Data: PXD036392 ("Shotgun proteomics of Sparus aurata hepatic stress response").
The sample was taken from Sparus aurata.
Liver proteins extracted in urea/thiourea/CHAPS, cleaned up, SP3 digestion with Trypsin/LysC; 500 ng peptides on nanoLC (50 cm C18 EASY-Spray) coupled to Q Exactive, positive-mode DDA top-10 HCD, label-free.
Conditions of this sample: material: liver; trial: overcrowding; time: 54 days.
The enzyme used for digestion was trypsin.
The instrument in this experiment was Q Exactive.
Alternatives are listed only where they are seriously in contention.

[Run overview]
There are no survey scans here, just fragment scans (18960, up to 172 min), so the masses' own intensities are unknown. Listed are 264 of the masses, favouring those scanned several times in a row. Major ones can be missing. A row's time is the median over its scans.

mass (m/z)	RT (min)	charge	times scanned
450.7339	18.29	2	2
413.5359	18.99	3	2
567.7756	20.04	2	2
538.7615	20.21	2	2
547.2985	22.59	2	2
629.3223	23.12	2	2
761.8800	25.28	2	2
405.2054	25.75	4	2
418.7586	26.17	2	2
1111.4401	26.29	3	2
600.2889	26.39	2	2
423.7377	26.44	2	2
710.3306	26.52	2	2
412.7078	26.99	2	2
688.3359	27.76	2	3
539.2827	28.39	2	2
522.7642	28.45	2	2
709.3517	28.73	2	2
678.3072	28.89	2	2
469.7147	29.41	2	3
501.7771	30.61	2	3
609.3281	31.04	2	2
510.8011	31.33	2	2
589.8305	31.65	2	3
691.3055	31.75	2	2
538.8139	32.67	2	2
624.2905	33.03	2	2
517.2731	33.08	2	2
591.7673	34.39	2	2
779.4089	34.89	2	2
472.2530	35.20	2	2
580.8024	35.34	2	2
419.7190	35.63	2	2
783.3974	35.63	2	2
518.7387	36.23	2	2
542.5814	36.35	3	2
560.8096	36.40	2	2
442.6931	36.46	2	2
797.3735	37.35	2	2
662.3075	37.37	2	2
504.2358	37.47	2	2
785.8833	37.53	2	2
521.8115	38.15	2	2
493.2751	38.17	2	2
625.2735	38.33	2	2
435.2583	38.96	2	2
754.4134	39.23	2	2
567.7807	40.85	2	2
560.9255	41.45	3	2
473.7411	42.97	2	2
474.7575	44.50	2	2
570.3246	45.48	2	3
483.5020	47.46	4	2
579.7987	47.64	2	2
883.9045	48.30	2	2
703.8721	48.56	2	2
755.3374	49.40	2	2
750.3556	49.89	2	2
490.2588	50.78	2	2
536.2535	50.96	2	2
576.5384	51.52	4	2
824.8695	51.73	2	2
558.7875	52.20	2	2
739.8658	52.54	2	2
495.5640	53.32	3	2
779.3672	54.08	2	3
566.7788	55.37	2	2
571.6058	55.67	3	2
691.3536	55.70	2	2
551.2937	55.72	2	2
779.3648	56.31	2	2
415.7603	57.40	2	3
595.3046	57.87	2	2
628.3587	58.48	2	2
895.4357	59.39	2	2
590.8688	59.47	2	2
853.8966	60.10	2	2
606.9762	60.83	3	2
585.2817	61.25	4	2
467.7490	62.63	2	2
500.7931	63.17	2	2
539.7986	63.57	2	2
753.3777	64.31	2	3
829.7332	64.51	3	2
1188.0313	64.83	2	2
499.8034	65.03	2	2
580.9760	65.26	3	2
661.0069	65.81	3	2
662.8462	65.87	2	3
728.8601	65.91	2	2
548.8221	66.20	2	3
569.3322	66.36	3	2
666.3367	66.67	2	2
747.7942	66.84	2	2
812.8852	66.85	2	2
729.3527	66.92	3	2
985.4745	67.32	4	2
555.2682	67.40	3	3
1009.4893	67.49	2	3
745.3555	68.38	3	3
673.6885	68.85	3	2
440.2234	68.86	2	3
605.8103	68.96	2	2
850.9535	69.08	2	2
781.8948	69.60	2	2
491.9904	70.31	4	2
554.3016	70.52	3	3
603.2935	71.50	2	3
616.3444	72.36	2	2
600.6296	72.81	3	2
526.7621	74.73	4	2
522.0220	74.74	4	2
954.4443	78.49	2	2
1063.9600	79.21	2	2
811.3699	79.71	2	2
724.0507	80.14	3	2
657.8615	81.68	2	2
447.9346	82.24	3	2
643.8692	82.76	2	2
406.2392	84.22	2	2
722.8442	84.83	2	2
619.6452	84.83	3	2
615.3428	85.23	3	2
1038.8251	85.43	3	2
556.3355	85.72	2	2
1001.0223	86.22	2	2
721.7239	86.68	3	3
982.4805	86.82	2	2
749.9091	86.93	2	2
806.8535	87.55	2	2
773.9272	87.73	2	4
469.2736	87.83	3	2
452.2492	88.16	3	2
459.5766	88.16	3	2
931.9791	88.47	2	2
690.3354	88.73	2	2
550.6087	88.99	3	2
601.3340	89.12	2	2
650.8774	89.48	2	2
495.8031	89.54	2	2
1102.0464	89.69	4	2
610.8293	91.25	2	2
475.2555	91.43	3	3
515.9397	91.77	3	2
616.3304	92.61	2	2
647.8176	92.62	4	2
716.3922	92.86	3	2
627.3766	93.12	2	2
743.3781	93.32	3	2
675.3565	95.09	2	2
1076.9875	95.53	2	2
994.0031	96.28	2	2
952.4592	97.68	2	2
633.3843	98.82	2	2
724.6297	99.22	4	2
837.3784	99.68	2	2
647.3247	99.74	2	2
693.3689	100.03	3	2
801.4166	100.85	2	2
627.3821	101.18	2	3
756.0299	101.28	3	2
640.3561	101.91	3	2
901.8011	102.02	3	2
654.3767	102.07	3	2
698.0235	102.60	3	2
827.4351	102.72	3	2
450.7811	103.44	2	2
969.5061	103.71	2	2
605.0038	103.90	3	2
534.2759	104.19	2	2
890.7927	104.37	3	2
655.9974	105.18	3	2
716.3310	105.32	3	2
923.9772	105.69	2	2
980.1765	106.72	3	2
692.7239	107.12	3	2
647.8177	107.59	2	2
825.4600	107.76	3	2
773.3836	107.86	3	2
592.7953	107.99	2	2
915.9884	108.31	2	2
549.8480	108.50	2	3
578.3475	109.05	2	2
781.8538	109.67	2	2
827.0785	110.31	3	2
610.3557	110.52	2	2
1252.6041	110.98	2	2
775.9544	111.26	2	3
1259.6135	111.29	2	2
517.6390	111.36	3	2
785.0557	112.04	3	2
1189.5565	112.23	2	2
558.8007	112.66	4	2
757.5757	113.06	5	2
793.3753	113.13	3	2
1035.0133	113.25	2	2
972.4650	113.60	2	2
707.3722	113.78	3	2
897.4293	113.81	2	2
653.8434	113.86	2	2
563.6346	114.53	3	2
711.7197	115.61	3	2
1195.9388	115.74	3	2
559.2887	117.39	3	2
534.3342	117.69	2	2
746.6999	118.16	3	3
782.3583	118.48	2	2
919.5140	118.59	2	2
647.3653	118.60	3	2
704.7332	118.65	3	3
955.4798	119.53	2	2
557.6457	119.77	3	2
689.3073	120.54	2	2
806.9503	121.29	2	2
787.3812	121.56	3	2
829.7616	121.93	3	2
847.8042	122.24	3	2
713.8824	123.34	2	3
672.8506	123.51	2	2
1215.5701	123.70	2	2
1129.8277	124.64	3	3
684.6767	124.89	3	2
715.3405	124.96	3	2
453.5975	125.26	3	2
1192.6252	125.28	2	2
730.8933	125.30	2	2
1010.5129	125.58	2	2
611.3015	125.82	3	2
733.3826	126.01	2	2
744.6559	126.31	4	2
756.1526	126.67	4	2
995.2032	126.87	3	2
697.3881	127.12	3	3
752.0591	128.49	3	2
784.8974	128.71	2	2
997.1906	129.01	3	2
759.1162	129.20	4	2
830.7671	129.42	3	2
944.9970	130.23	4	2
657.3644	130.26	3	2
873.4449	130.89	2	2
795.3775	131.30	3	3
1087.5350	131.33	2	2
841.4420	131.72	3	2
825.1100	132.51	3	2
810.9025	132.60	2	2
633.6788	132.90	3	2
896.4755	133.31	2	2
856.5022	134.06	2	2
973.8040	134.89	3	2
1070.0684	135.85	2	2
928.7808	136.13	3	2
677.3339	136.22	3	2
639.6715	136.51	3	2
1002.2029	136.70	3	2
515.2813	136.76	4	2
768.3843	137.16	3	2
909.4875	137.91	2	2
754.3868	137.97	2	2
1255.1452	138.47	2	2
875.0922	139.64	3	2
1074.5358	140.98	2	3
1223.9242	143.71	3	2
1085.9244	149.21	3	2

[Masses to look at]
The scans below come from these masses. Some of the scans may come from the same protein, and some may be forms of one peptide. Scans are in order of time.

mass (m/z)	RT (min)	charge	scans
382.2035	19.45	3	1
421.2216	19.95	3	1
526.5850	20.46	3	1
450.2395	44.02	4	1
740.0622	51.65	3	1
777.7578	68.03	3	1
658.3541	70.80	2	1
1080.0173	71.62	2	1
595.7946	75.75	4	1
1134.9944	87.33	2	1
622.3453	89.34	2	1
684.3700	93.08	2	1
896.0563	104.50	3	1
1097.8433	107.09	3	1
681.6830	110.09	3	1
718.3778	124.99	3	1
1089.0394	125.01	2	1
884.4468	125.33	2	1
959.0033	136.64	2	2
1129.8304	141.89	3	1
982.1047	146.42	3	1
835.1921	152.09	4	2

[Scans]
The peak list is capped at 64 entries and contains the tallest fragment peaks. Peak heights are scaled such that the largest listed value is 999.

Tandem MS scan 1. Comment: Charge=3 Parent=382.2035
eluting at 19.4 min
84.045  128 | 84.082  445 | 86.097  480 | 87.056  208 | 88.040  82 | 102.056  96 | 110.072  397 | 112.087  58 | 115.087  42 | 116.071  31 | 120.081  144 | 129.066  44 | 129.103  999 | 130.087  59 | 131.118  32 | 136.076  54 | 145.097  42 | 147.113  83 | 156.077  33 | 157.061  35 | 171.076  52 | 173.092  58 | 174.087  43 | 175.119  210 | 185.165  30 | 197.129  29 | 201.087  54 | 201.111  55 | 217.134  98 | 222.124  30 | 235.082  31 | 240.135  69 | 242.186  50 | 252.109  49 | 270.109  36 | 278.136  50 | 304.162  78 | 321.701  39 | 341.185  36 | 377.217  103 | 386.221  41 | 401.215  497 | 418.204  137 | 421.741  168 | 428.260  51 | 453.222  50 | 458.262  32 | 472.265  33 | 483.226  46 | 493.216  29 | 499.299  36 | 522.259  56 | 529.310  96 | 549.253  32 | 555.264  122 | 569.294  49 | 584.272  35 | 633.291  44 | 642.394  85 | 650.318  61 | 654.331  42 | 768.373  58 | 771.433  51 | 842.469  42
What each peak is: 175.12 -> y1 +R | 304.16 -> y2 +E | 401.22 -> y3 +P | 201.11 -> y3++ | 529.31 -> y4 +K | 642.39 -> y5 +L | 321.70 -> y5++ | 771.43 -> y6 +E | 386.22 -> y6++ | 842.47 -> y7 +A | 421.74 -> y7++ | 472.27 -> y8++ +T | 377.22 -> y6-H2O++ | 87.06 -> a1 | 174.09 -> a2 | 84.05 -> immonium E-H2O | 84.08 -> immonium K-NH3 | 86.10 -> immonium L/I | 102.06 -> immonium E | 112.09 -> immonium R-NH3
Best hit: NSTAELKPER
Confidence in the match: near certain, 99%

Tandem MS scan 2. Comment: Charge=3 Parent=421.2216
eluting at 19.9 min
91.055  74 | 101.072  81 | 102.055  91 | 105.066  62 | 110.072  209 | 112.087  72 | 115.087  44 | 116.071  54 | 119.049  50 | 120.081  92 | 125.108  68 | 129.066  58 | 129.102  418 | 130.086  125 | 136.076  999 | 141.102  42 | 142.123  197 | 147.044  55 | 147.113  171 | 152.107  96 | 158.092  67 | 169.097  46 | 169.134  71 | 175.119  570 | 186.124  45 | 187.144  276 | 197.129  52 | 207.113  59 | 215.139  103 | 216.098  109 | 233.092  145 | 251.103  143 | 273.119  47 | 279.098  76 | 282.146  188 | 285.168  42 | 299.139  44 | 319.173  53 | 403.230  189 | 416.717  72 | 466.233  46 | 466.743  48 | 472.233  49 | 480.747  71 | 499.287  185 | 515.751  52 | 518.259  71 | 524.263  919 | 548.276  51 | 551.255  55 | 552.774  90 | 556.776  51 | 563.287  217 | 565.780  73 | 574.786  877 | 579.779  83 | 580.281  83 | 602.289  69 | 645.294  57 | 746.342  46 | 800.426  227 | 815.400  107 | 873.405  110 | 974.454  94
What each peak is: 175.12 -> y1 +R | 403.23 -> y3 +LD | 518.26 -> y4 +D | 416.72 -> y7++ +GTR | 480.75 -> y8++ +Q | 524.26 -> y9++ +S | 574.79 -> y10++ +T | 215.14 -> b2 +LT | 158.09 -> y1-NH3 | 273.12 -> y2-NH3 | 815.40 -> y7-NH3 | 472.23 -> y8-NH3++ | 515.75 -> y9-NH3++ | 565.78 -> y10-H2O++ | 197.13 -> b2-H2O | 187.14 -> a2 | 101.07 -> immonium Q | 112.09 -> immonium R-NH3
Best hit: LTSQGTRDLDR
Confidence in the match: near certain, 99%

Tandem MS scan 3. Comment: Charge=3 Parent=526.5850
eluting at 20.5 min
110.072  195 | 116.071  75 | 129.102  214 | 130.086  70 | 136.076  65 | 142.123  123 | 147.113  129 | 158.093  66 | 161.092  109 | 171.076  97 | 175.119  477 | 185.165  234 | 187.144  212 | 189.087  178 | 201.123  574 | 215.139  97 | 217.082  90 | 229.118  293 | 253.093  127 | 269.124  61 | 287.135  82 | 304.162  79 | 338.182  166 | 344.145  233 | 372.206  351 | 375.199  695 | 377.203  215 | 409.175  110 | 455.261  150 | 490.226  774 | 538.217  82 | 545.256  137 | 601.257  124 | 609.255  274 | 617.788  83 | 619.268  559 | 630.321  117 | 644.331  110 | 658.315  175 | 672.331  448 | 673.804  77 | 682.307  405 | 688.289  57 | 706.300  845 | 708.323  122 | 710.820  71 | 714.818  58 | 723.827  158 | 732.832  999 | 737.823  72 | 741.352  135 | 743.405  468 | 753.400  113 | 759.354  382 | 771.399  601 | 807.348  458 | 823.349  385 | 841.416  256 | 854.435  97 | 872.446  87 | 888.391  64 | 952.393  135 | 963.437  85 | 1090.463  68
What each peak is: 175.12 -> y1 +R | 304.16 -> y2 +E | 375.20 -> y3 +A | 490.23 -> y4 +D | 619.27 -> y5 +E | 706.30 -> y6 +S | 807.35 -> y7 +T | 963.44 -> y9 +GV | 617.79 -> y11++ +RD | 682.31 -> y12++ +E | 732.83 -> y13++ +T | 215.14 -> b2 +IT | 672.33 -> b6 | 771.40 -> b7 +V | 872.45 -> b8 +T | 158.09 -> y1-NH3 | 287.14 -> y2-NH3 | 601.26 -> y5-H2O | 688.29 -> y6-H2O | 723.83 -> y13-H2O++ | 854.44 -> b8-H2O | 187.14 -> a2 | 743.41 -> a7 | 161.09 -> internal TS-CO | 171.08 -> internal TS-H2O | 189.09 -> internal TS | 201.12 -> internal VT | 217.08 -> internal SE
Best hit: ITERDGVTSEDAER
Confidence in the match: near certain, 99%
Further peaks fit a co-eluting peptide: VEDVAEM[+15.9949]DK, charge 2, m/z 526.23; its peaks: 147.11 -> y1 | 229.12 -> b2 | 344.15 -> b3 | 409.18 -> y3 | 538.22 -> y4 | 609.26 -> y5 | 708.32 -> y6 | 823.35 -> y7 | 952.39 -> y8

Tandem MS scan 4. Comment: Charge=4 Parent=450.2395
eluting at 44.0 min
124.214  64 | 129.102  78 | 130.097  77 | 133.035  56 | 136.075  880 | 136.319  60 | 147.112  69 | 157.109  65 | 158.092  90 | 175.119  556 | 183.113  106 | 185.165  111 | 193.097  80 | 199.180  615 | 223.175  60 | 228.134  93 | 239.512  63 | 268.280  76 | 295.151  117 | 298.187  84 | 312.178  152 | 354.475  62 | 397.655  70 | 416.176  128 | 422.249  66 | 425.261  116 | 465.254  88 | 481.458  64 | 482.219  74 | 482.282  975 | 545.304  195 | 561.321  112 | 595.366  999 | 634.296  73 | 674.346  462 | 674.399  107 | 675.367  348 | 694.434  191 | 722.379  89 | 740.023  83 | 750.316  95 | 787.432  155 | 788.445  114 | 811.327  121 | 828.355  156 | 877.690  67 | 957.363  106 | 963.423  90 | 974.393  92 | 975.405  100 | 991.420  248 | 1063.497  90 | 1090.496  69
What each peak is: 175.12 -> y1 +R | 312.18 -> y2 +H | 425.26 -> y3 +L | 482.28 -> y4 +G | 595.37 -> y5 +L | 298.19 -> y5++ | 694.43 -> y6 +V | 228.13 -> b2 +IN | 157.11 -> y1-H2O | 158.09 -> y1-NH3 | 295.15 -> y2-NH3 | 465.25 -> y4-NH3 | 136.08 -> immonium Y
Best hit: INQDRQEGYVLGLHR
Confidence in the match: near certain, 99%

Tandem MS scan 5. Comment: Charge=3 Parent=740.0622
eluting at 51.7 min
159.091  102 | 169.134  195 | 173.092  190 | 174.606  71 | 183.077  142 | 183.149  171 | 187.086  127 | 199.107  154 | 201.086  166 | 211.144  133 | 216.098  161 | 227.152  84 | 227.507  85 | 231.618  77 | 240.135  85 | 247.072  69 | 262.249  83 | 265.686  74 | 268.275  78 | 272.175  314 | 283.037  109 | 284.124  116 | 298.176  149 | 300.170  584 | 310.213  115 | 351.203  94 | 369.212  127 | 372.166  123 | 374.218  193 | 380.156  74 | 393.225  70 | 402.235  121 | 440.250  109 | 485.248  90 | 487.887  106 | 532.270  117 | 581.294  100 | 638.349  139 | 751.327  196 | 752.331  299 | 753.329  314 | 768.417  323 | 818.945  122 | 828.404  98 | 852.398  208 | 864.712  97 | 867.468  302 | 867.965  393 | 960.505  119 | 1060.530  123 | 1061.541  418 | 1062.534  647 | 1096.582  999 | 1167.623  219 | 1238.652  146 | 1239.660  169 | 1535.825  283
What each peak is: 402.24 -> y4 | 1096.58 -> y10 | 1167.62 -> y11 +A | 1238.65 -> y12 +A | 1535.83 -> y15 +PVT | 768.42 -> y15++ | 818.95 -> y16++ +T | 867.47 -> y17++ +P | 300.17 -> b2 +LW | 485.25 -> b4 +GQ | 272.18 -> a2 | 240.14 -> internal AAP | 298.18 -> internal TPV | 369.21 -> internal PVTA | 372.17 -> internal WGQ | 440.25 -> internal PVTAA | 159.09 -> immonium W | 867.97 -> y17++ isotope | 1239.66 -> y12 isotope
Best hit: LWGQPTPVTAAPANQQRPASK
Confidence in the match: very likely, 90%

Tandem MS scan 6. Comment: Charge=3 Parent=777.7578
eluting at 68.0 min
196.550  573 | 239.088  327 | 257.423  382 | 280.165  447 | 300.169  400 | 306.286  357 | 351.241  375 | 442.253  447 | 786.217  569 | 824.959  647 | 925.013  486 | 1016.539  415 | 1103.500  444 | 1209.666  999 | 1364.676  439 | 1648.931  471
Compared with scan 5, this peptide measures about 113.09 Da heavier. The peaks in common include that scan's b2. Shifted by that mass, divided by the ion's charge: scan 5's y10 to 1209.67 (y11 here), y15++ to 824.96 (y16++ here).
What each peak is: 1209.67 -> y11 | 824.96 -> y16++ | 1016.54 -> y20++ | 300.17 -> b2 +LW
Best hit: LWGQPTPVTAAPANQQRPASKL
Confidence in the match: toss-up, 60%

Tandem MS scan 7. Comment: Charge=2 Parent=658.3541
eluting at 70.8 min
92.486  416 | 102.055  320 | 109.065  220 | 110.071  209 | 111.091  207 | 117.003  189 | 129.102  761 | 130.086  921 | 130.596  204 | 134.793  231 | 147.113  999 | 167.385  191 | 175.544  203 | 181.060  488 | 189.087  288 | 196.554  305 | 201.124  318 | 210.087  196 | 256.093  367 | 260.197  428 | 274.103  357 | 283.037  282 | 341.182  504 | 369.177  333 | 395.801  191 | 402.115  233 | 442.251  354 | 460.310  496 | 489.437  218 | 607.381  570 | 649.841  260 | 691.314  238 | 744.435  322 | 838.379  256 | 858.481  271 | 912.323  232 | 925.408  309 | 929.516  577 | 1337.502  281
What each peak is: 147.11 -> y1 +K | 260.20 -> y2 +L | 460.31 -> y4 +SL | 607.38 -> y5 +F | 744.44 -> y6 +H | 858.48 -> y7 +N | 929.52 -> y8 +A | 274.10 -> b3 +ESG | 129.10 -> y1-H2O | 130.09 -> y1-NH3 | 256.09 -> b3-H2O | 369.18 -> b4-H2O | 691.31 -> b7-H2O | 838.38 -> b8-H2O | 925.41 -> b9-H2O | 102.06 -> a1 | 189.09 -> a2 | 649.84 -> prec-NH3++ | 201.12 -> internal SL | 110.07 -> immonium H
Best hit: ESGLANHFSLLK
Confidence in the match: near certain, 99%

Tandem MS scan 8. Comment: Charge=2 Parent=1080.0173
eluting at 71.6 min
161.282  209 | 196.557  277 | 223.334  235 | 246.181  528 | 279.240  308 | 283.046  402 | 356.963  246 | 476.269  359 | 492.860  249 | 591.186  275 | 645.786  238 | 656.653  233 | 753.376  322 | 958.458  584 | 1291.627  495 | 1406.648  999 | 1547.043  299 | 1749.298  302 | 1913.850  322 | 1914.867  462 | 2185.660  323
What each peak is: 246.18 -> y2 +VK | 476.27 -> y4 +TE | 753.38 -> y6 +NY | 958.46 -> b10 | 1291.63 -> b13 +YGL | 1406.65 -> b14 +D | 1913.85 -> b18 | 1914.87 -> b18 isotope
Best hit: ASGTGRELGEYGLDNYTEVK
Confidence in the match: very likely, 90%

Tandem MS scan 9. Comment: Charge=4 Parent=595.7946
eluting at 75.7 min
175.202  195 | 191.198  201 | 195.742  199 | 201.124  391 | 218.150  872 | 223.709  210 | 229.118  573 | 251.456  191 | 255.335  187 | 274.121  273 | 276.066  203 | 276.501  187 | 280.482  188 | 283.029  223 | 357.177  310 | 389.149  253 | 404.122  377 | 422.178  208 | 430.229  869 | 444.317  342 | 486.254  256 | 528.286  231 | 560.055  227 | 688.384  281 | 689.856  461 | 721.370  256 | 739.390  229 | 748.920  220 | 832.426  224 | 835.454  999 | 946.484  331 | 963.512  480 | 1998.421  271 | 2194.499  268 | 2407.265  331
What each peak is: 218.15 -> y2 +AK | 430.23 -> y4 +PD | 689.86 -> y12++ | 739.39 -> y13++ +V | 832.43 -> y15++ +DA | 274.12 -> b2 +IC[+57.0215] | 389.15 -> b3 +D | 201.12 -> y2-NH3 | 357.18 -> internal DQI | 404.12 -> internal C[+57.0215]DQ
Best hit: IC[+57.0215]DQISDAVLDAHLRQDPDAK
Confidence in the match: very likely, 90%

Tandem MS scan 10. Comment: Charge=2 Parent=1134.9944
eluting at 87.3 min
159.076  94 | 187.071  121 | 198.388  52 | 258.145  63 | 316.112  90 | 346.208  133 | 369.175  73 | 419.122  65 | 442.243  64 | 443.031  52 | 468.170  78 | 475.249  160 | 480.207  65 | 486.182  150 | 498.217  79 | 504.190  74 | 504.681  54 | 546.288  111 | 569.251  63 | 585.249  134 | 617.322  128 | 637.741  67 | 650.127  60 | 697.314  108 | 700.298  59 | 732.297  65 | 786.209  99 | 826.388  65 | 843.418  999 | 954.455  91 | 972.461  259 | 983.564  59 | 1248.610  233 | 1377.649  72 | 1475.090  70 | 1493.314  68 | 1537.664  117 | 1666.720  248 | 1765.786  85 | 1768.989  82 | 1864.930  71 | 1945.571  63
What each peak is: 346.21 -> y3 +AQK | 475.25 -> y4 +E | 546.29 -> y5 +A | 617.32 -> y6 +A | 843.42 -> y8 +PE | 972.46 -> y9 +E | 1248.61 -> y11 +IY | 1377.65 -> y12 +E | 1537.66 -> y13 +C[+57.0215] | 1666.72 -> y14 +E | 1765.79 -> y15 +V | 187.07 -> b2 +DA | 316.11 -> b3 +E | 504.19 -> b5 +TS | 732.30 -> b7 +VE | 258.15 -> y2-NH3 | 826.39 -> y8-NH3 | 954.46 -> y9-H2O | 486.18 -> b5-H2O | 585.25 -> b6-H2O | 159.08 -> a2 | 369.18 -> internal PEAA | 419.12 -> internal EC[+57.0215]E | 498.22 -> internal PEAAE | 569.25 -> internal PEAAEA
Best hit: DAETSVEC[+57.0215]EIYEPEAAEAQK
Confidence in the match: near certain, 99%

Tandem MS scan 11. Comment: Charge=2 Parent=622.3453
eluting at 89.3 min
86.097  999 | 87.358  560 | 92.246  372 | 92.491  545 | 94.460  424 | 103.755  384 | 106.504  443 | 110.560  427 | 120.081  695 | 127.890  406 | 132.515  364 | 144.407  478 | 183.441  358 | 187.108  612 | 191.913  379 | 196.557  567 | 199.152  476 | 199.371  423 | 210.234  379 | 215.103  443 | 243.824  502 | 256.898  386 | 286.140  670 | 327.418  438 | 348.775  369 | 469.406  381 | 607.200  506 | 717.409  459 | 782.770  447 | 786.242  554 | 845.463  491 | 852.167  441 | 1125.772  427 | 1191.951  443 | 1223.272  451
What each peak is: 717.41 -> y6 | 845.46 -> y7 +Q | 215.10 -> b2 +DV | 286.14 -> b3 +A | 187.11 -> a2 | 86.10 -> immonium L/I
Best hit: DVALQQGILMR
Confidence in the match: very likely, 90%

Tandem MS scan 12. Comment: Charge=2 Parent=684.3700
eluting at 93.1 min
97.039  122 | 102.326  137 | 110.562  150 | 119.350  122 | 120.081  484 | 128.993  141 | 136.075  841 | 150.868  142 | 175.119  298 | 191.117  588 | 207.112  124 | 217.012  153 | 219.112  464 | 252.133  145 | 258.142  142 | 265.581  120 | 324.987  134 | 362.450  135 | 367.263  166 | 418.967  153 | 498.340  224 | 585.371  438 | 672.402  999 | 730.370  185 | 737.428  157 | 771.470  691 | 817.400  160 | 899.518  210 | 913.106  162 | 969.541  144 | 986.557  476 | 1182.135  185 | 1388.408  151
What each peak is: 175.12 -> y1 +R | 498.34 -> y4 +PLL | 585.37 -> y5 +S | 672.40 -> y6 +S | 771.47 -> y7 +V | 986.56 -> y9 +SQ | 219.11 -> b2 +AF | 969.54 -> y9-NH3 | 191.12 -> a2 | 120.08 -> immonium F | 136.08 -> immonium Y
Best hit: AFYSQVSSPLLR
Confidence in the match: near certain, 99%

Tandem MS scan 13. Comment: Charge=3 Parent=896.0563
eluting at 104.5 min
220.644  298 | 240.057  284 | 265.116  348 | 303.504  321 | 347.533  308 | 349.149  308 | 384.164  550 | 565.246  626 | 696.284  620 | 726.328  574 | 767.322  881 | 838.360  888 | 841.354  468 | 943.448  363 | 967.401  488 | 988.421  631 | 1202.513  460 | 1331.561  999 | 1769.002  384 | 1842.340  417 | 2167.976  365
What each peak is: 726.33 -> y6 | 841.35 -> y7 +D | 988.42 -> y8 +F | 1202.51 -> y10 +DV | 1331.56 -> y11 +E | 565.25 -> b6 | 696.28 -> b7 +M | 767.32 -> b8 +A | 384.16 -> b8++ | 838.36 -> b9 +A | 967.40 -> b10 +E | 265.12 -> internal TY
Best hit: HQNGGAMAAETSTVEDVFDDTYAEK
Confidence in the match: very likely, 90%

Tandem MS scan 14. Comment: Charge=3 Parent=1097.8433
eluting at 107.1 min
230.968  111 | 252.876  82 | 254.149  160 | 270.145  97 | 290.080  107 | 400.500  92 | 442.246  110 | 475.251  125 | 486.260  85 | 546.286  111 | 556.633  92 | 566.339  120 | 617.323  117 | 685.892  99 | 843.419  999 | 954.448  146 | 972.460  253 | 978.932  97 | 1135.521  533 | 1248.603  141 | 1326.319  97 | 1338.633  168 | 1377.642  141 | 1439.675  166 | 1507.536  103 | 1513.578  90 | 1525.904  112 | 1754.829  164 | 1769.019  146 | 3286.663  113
Compared with scan 10, this peptide measures about 1022.53 Da heavier. The peaks in common include scan 10's y4, y5, y6, y8, y9, y11 and y12. Moved by the same mass: scan 10's b3 to 1338.63 (b12 here), b7 to 1754.83 (b16 here).
What each peak is: 475.25 -> y4 | 546.29 -> y5 +A | 617.32 -> y6 +A | 843.42 -> y8 +PE | 972.46 -> y9 +E | 1135.52 -> y10 +Y | 1248.60 -> y11 +I | 1377.64 -> y12 +E | 1338.63 -> b12 | 1439.68 -> b13 +T | 1754.83 -> b16 +SVE | 954.45 -> y9-H2O | 254.15 -> b3-H2O | 290.08 -> internal EC[+57.0215]
Best hit: ASLFYSPTRDAETSVEC[+57.0215]EIYEPEAAEAQK
Confidence in the match: very likely, 90%

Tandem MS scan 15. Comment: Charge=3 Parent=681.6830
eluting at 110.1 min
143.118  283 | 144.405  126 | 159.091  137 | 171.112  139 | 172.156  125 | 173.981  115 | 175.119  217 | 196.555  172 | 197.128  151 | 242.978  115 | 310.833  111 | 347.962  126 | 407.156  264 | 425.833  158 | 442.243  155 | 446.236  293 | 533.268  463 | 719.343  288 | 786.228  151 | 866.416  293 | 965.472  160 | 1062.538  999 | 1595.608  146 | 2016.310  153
What each peak is: 175.12 -> y1 +R | 446.24 -> y4 +PSS | 533.27 -> y5 +S | 719.34 -> y6 +W | 866.42 -> y7 +F | 965.47 -> y8 +V | 1062.54 -> y9 +P | 171.11 -> b2 +GL | 143.12 -> a2 | 197.13 -> internal PV | 407.16 -> internal YQD | 159.09 -> immonium W
Best hit: GLIYQDYKPVFWSPSSR
Confidence in the match: near certain, 99%

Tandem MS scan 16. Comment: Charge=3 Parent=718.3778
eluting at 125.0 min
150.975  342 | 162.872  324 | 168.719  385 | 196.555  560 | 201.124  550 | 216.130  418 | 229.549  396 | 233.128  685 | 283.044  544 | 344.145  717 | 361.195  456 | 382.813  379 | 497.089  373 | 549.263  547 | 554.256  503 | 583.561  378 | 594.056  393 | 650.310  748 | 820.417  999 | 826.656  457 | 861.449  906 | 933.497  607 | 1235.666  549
What each peak is: 549.26 -> y7 | 650.31 -> y8 +T | 820.42 -> y10 +GL | 933.50 -> y11 +I | 554.26 -> b5 | 861.45 -> b8 +PPL
Best hit: DTSHLPPLPYVIGLTGGSGSGK
Confidence in the match: very likely, 90%

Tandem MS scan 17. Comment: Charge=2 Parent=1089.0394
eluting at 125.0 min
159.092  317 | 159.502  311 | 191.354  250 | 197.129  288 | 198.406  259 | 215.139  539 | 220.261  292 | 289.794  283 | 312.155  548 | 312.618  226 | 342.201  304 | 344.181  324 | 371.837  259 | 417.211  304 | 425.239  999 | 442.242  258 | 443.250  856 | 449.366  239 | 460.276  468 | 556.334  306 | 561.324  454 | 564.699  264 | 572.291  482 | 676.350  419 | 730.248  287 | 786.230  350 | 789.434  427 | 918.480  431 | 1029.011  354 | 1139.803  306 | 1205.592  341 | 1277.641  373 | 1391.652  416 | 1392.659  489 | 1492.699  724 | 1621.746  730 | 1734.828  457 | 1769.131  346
What each peak is: 460.28 -> y4 | 561.32 -> y5 +T | 676.35 -> y6 +D | 789.43 -> y7 +L | 918.48 -> y8 +E | 1205.59 -> y11 +DTA | 1391.65 -> y13 +DA | 1492.70 -> y14 +T | 1621.75 -> y15 +E | 1734.83 -> y16 +L | 342.20 -> b3 +LDI | 443.25 -> b4 +T | 556.33 -> b5 +L | 425.24 -> b4-H2O | 197.13 -> internal IT-H2O | 215.14 -> internal IT | 344.18 -> internal TLE | 1392.66 -> y13 isotope
Best hit: LDITLETDADTAELDTELAK
Confidence in the match: near certain, 99%

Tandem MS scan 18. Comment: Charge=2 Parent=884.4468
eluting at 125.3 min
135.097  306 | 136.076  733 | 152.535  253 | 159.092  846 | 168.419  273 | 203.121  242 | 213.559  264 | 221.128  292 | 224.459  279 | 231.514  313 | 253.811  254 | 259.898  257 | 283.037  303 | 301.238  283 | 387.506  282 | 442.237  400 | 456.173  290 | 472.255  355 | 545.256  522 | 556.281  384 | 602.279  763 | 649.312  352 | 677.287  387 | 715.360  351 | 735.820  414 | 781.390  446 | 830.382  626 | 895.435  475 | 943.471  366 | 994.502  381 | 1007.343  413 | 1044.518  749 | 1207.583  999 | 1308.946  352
What each peak is: 545.26 -> y5 | 602.28 -> y6 +G | 715.36 -> y7 +I | 830.38 -> y8 +D | 943.47 -> y9 +L | 1044.52 -> y10 +T | 1207.58 -> y11 +Y | 136.08 -> immonium Y
Best hit: ATFAGLYTLDIGPEGDK
Confidence in the match: very likely, 90%

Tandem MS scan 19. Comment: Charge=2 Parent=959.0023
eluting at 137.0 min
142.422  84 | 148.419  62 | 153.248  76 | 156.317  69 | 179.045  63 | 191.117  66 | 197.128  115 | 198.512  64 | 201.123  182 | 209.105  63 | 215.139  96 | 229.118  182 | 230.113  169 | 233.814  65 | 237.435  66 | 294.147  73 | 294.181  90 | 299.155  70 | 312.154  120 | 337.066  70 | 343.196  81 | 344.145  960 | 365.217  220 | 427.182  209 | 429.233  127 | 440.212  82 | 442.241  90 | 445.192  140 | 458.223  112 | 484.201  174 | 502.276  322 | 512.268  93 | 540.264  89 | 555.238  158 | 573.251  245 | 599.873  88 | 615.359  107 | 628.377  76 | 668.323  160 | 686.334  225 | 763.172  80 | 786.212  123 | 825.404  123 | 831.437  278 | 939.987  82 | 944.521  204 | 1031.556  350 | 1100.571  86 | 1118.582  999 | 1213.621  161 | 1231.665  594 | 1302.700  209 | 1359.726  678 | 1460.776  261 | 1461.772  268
What each peak is: 294.18 -> y2 +FK | 365.22 -> y3 +A | 502.28 -> y4 +H | 615.36 -> y5 +L | 831.44 -> y7 +SE | 944.52 -> y8 +L | 1031.56 -> y9 +S | 1118.58 -> y10 +S | 1231.67 -> y11 +L | 1302.70 -> y12 +A | 1359.73 -> y13 +G | 1460.78 -> y14 +T | 229.12 -> b2 +ID | 344.15 -> b3 +D | 686.33 -> b7 | 1100.57 -> y10-H2O | 540.26 -> b5-H2O | 668.32 -> b7-H2O | 201.12 -> a2 | 197.13 -> internal LT-H2O | 209.11 -> internal HA | 215.14 -> internal LT | 230.11 -> internal TGA | 343.20 -> internal LTGA | 445.19 -> internal DDLT | 1461.77 -> y14 isotope
Best hit: IDDLTGALSSLSELHAFK
Confidence in the match: near certain, 99%

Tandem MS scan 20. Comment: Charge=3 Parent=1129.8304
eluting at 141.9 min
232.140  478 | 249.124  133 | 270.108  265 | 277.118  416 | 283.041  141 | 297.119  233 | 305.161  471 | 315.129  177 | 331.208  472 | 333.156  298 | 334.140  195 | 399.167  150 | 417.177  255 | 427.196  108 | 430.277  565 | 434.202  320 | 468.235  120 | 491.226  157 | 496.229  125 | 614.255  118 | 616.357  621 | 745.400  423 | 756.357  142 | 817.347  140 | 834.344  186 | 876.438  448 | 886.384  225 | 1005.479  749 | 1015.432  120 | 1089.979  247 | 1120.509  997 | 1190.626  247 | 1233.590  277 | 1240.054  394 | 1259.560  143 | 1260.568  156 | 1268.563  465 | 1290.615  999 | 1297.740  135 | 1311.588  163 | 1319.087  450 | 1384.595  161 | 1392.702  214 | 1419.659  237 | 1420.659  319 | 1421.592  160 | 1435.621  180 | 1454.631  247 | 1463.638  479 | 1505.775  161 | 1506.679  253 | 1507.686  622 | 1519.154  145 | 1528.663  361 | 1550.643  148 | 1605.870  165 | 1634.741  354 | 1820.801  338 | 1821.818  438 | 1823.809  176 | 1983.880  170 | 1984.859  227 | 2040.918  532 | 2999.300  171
What each peak is: 232.14 -> y2 +GR | 331.21 -> y3 +V | 430.28 -> y4 +V | 616.36 -> y5 +W | 745.40 -> y6 +E | 876.44 -> y7 +M | 1005.48 -> y8 +E | 1120.51 -> y9 +D | 1233.59 -> y10 +I | 1290.62 -> y11 +G | 1419.66 -> y12 +E | 1506.68 -> y13 +S | 1634.74 -> y15 +GA | 1820.80 -> y17 +GE | 1983.88 -> y18 +Y | 2040.92 -> y19 +G | 1240.05 -> y23++ | 1268.56 -> y24++ +G | 1319.09 -> y25++ +T | 1384.60 -> y26++ +M | 1463.64 -> y28++ +GT | 333.16 -> b4 | 1259.56 -> y24-H2O++ | 1454.63 -> y28-H2O++ | 1519.15 -> y29-H2O++ | 834.34 -> b9-H2O | 305.16 -> a4 | 249.12 -> internal FE-CO | 277.12 -> internal FE | 315.13 -> internal GEGA | 334.14 -> internal FEG | 496.23 -> internal PFGHG | 1420.66 -> y12 isotope | 1821.82 -> y17 isotope
Best hit: GGAFEGTMTGPFGHGYGEGASEGIDEMEWVVGR
Confidence in the match: near certain, 99%

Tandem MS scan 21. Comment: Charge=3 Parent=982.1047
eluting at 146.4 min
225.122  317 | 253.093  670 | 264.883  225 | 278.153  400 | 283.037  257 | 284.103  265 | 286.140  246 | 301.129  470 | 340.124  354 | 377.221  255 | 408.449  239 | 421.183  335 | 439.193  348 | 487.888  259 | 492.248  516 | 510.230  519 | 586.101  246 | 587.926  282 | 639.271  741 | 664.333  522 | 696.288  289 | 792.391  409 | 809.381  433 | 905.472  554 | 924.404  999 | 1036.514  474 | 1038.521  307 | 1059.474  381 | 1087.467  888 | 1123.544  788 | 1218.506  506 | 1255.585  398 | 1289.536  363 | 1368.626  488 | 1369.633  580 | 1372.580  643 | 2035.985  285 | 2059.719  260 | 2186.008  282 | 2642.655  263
What each peak is: 278.15 -> y2 +MK | 377.22 -> y3 +V | 492.25 -> y4 +D | 664.33 -> y6 +TA | 792.39 -> y7 +Q | 905.47 -> y8 +L | 1036.51 -> y9 +M | 1123.54 -> y10 +S | 1368.63 -> y12 +NM | 253.09 -> b2 +DH | 340.12 -> b3 +S | 439.19 -> b4 +V | 510.23 -> b5 +A | 639.27 -> b6 +E | 696.29 -> b7 +G | 809.38 -> b8 +L | 924.40 -> b9 +D | 1087.47 -> b10 +Y | 1218.51 -> b11 +M | 1289.54 -> b12 +A | 421.18 -> b4-H2O | 1372.58 -> b13-H2O | 1059.47 -> a10 | 286.14 -> internal GLD | 301.13 -> internal WN | 1369.63 -> y12 isotope
Best hit: DHSVAEGLDYMATWNMSMLQTADVMK
Confidence in the match: near certain, 99%

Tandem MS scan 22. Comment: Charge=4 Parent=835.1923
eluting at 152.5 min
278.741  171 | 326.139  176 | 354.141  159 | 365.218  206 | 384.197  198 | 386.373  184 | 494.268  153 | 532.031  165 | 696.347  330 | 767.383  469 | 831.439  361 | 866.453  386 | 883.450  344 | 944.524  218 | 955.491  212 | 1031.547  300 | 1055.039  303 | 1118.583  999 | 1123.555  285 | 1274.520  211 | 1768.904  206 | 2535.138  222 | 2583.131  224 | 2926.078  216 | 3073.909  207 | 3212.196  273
Relative to scan 19, the neutral mass is about 1420.75 Da heavier. Shared peaks include scan 19's y3, y7, y8, y9 and y10.
What each peak is: 365.22 -> y3 +AFK | 831.44 -> y7 | 944.52 -> y8 +L | 1031.55 -> y9 +S | 1118.58 -> y10 +S | 494.27 -> b5 | 696.35 -> b7 +MA | 767.38 -> b8 +A | 384.20 -> b8++ | 866.45 -> b9 +V | 1123.56 -> b12 +GEA
Best hit: HGSVIMAAVGEAIGKIDDLTGALSSLSELHAFK
Confidence in the match: very likely, 90%

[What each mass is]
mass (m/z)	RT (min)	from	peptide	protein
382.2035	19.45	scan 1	NSTAELKPER	HGD
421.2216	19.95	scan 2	LTSQGTRDLDR	rps19
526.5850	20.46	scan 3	ITERDGVTSEDAER	COASY
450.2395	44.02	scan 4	INQDRQEGYVLGLHR	Fetuin B (A0A671VS13)
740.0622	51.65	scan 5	LWGQPTPVTAAPANQQRPASK	Allantoate amidinohydrolase (S4W3N7)
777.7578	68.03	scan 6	LWGQPTPVTAAPANQQRPASKL (uncertain)	Allantoate amidinohydrolase (S4W3N7), if the peptide is right
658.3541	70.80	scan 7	ESGLANHFSLLK	Fetuin B (A0A671VS13)
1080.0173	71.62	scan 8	ASGTGRELGEYGLDNYTEVK	ALDH2
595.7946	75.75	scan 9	IC[+57.0215]DQISDAVLDAHLRQDPDAK	MAT1A
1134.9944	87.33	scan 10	DAETSVEC[+57.0215]EIYEPEAAEAQK	Fetuin B (A0A671VS13)
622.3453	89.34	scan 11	DVALQQGILMR	GSS
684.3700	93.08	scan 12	AFYSQVSSPLLR	ITIH2
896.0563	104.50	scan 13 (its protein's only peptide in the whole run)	HQNGGAMAAETSTVEDVFDDTYAEK	SCD1b (rests on one peptide)
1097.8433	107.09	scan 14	ASLFYSPTRDAETSVEC[+57.0215]EIYEPEAAEAQK	Fetuin B (A0A671VS13)
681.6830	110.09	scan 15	GLIYQDYKPVFWSPSSR	IARS2
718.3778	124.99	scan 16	DTSHLPPLPYVIGLTGGSGSGK	COASY
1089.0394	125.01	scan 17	LDITLETDADTAELDTELAK	ITIH2
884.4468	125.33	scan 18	ATFAGLYTLDIGPEGDK	GSS
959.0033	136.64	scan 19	IDDLTGALSSLSELHAFK	Alpha-2 globin (Q19LH2)
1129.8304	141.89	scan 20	GGAFEGTMTGPFGHGYGEGASEGIDEMEWVVGR	EHD1
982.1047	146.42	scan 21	DHSVAEGLDYMATWNMSMLQTADVMK	ECH1
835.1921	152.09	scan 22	HGSVIMAAVGEAIGKIDDLTGALSSLSELHAFK	Alpha-2 globin (Q19LH2)

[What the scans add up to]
- Scans 3 and 16: 2 peptides of Bifunctional coenzyme A synthase (COASY, A0A671YIP6). These scans cover residues 340-361 and 490-503 of its 553 residues.
- Scans 4, 7, 10 and 14: 4 peptides of Fetuin B (LOC115591718, A0A671VS13). These scans cover residues 132-146, 260-271 and 323-351 of its 592 residues.
- Scans 11 and 18: 2 peptides of Glutathione synthetase (GSS, A0A671UDV2). These scans cover residues 25-35 and 335-351 of its 476 residues.
- Scans 12 and 17: 2 peptides of Inter-alpha-trypsin inhibitor heavy chain 2 (ITIH2, A0A671XUQ4). These scans cover residues 481-492 and 545-564 of its 948 residues.
- Scans 19 and 22: 2 peptides of Alpha-2 globin (Q19LH2). These scans cover residues 60-92 of its 143 residues.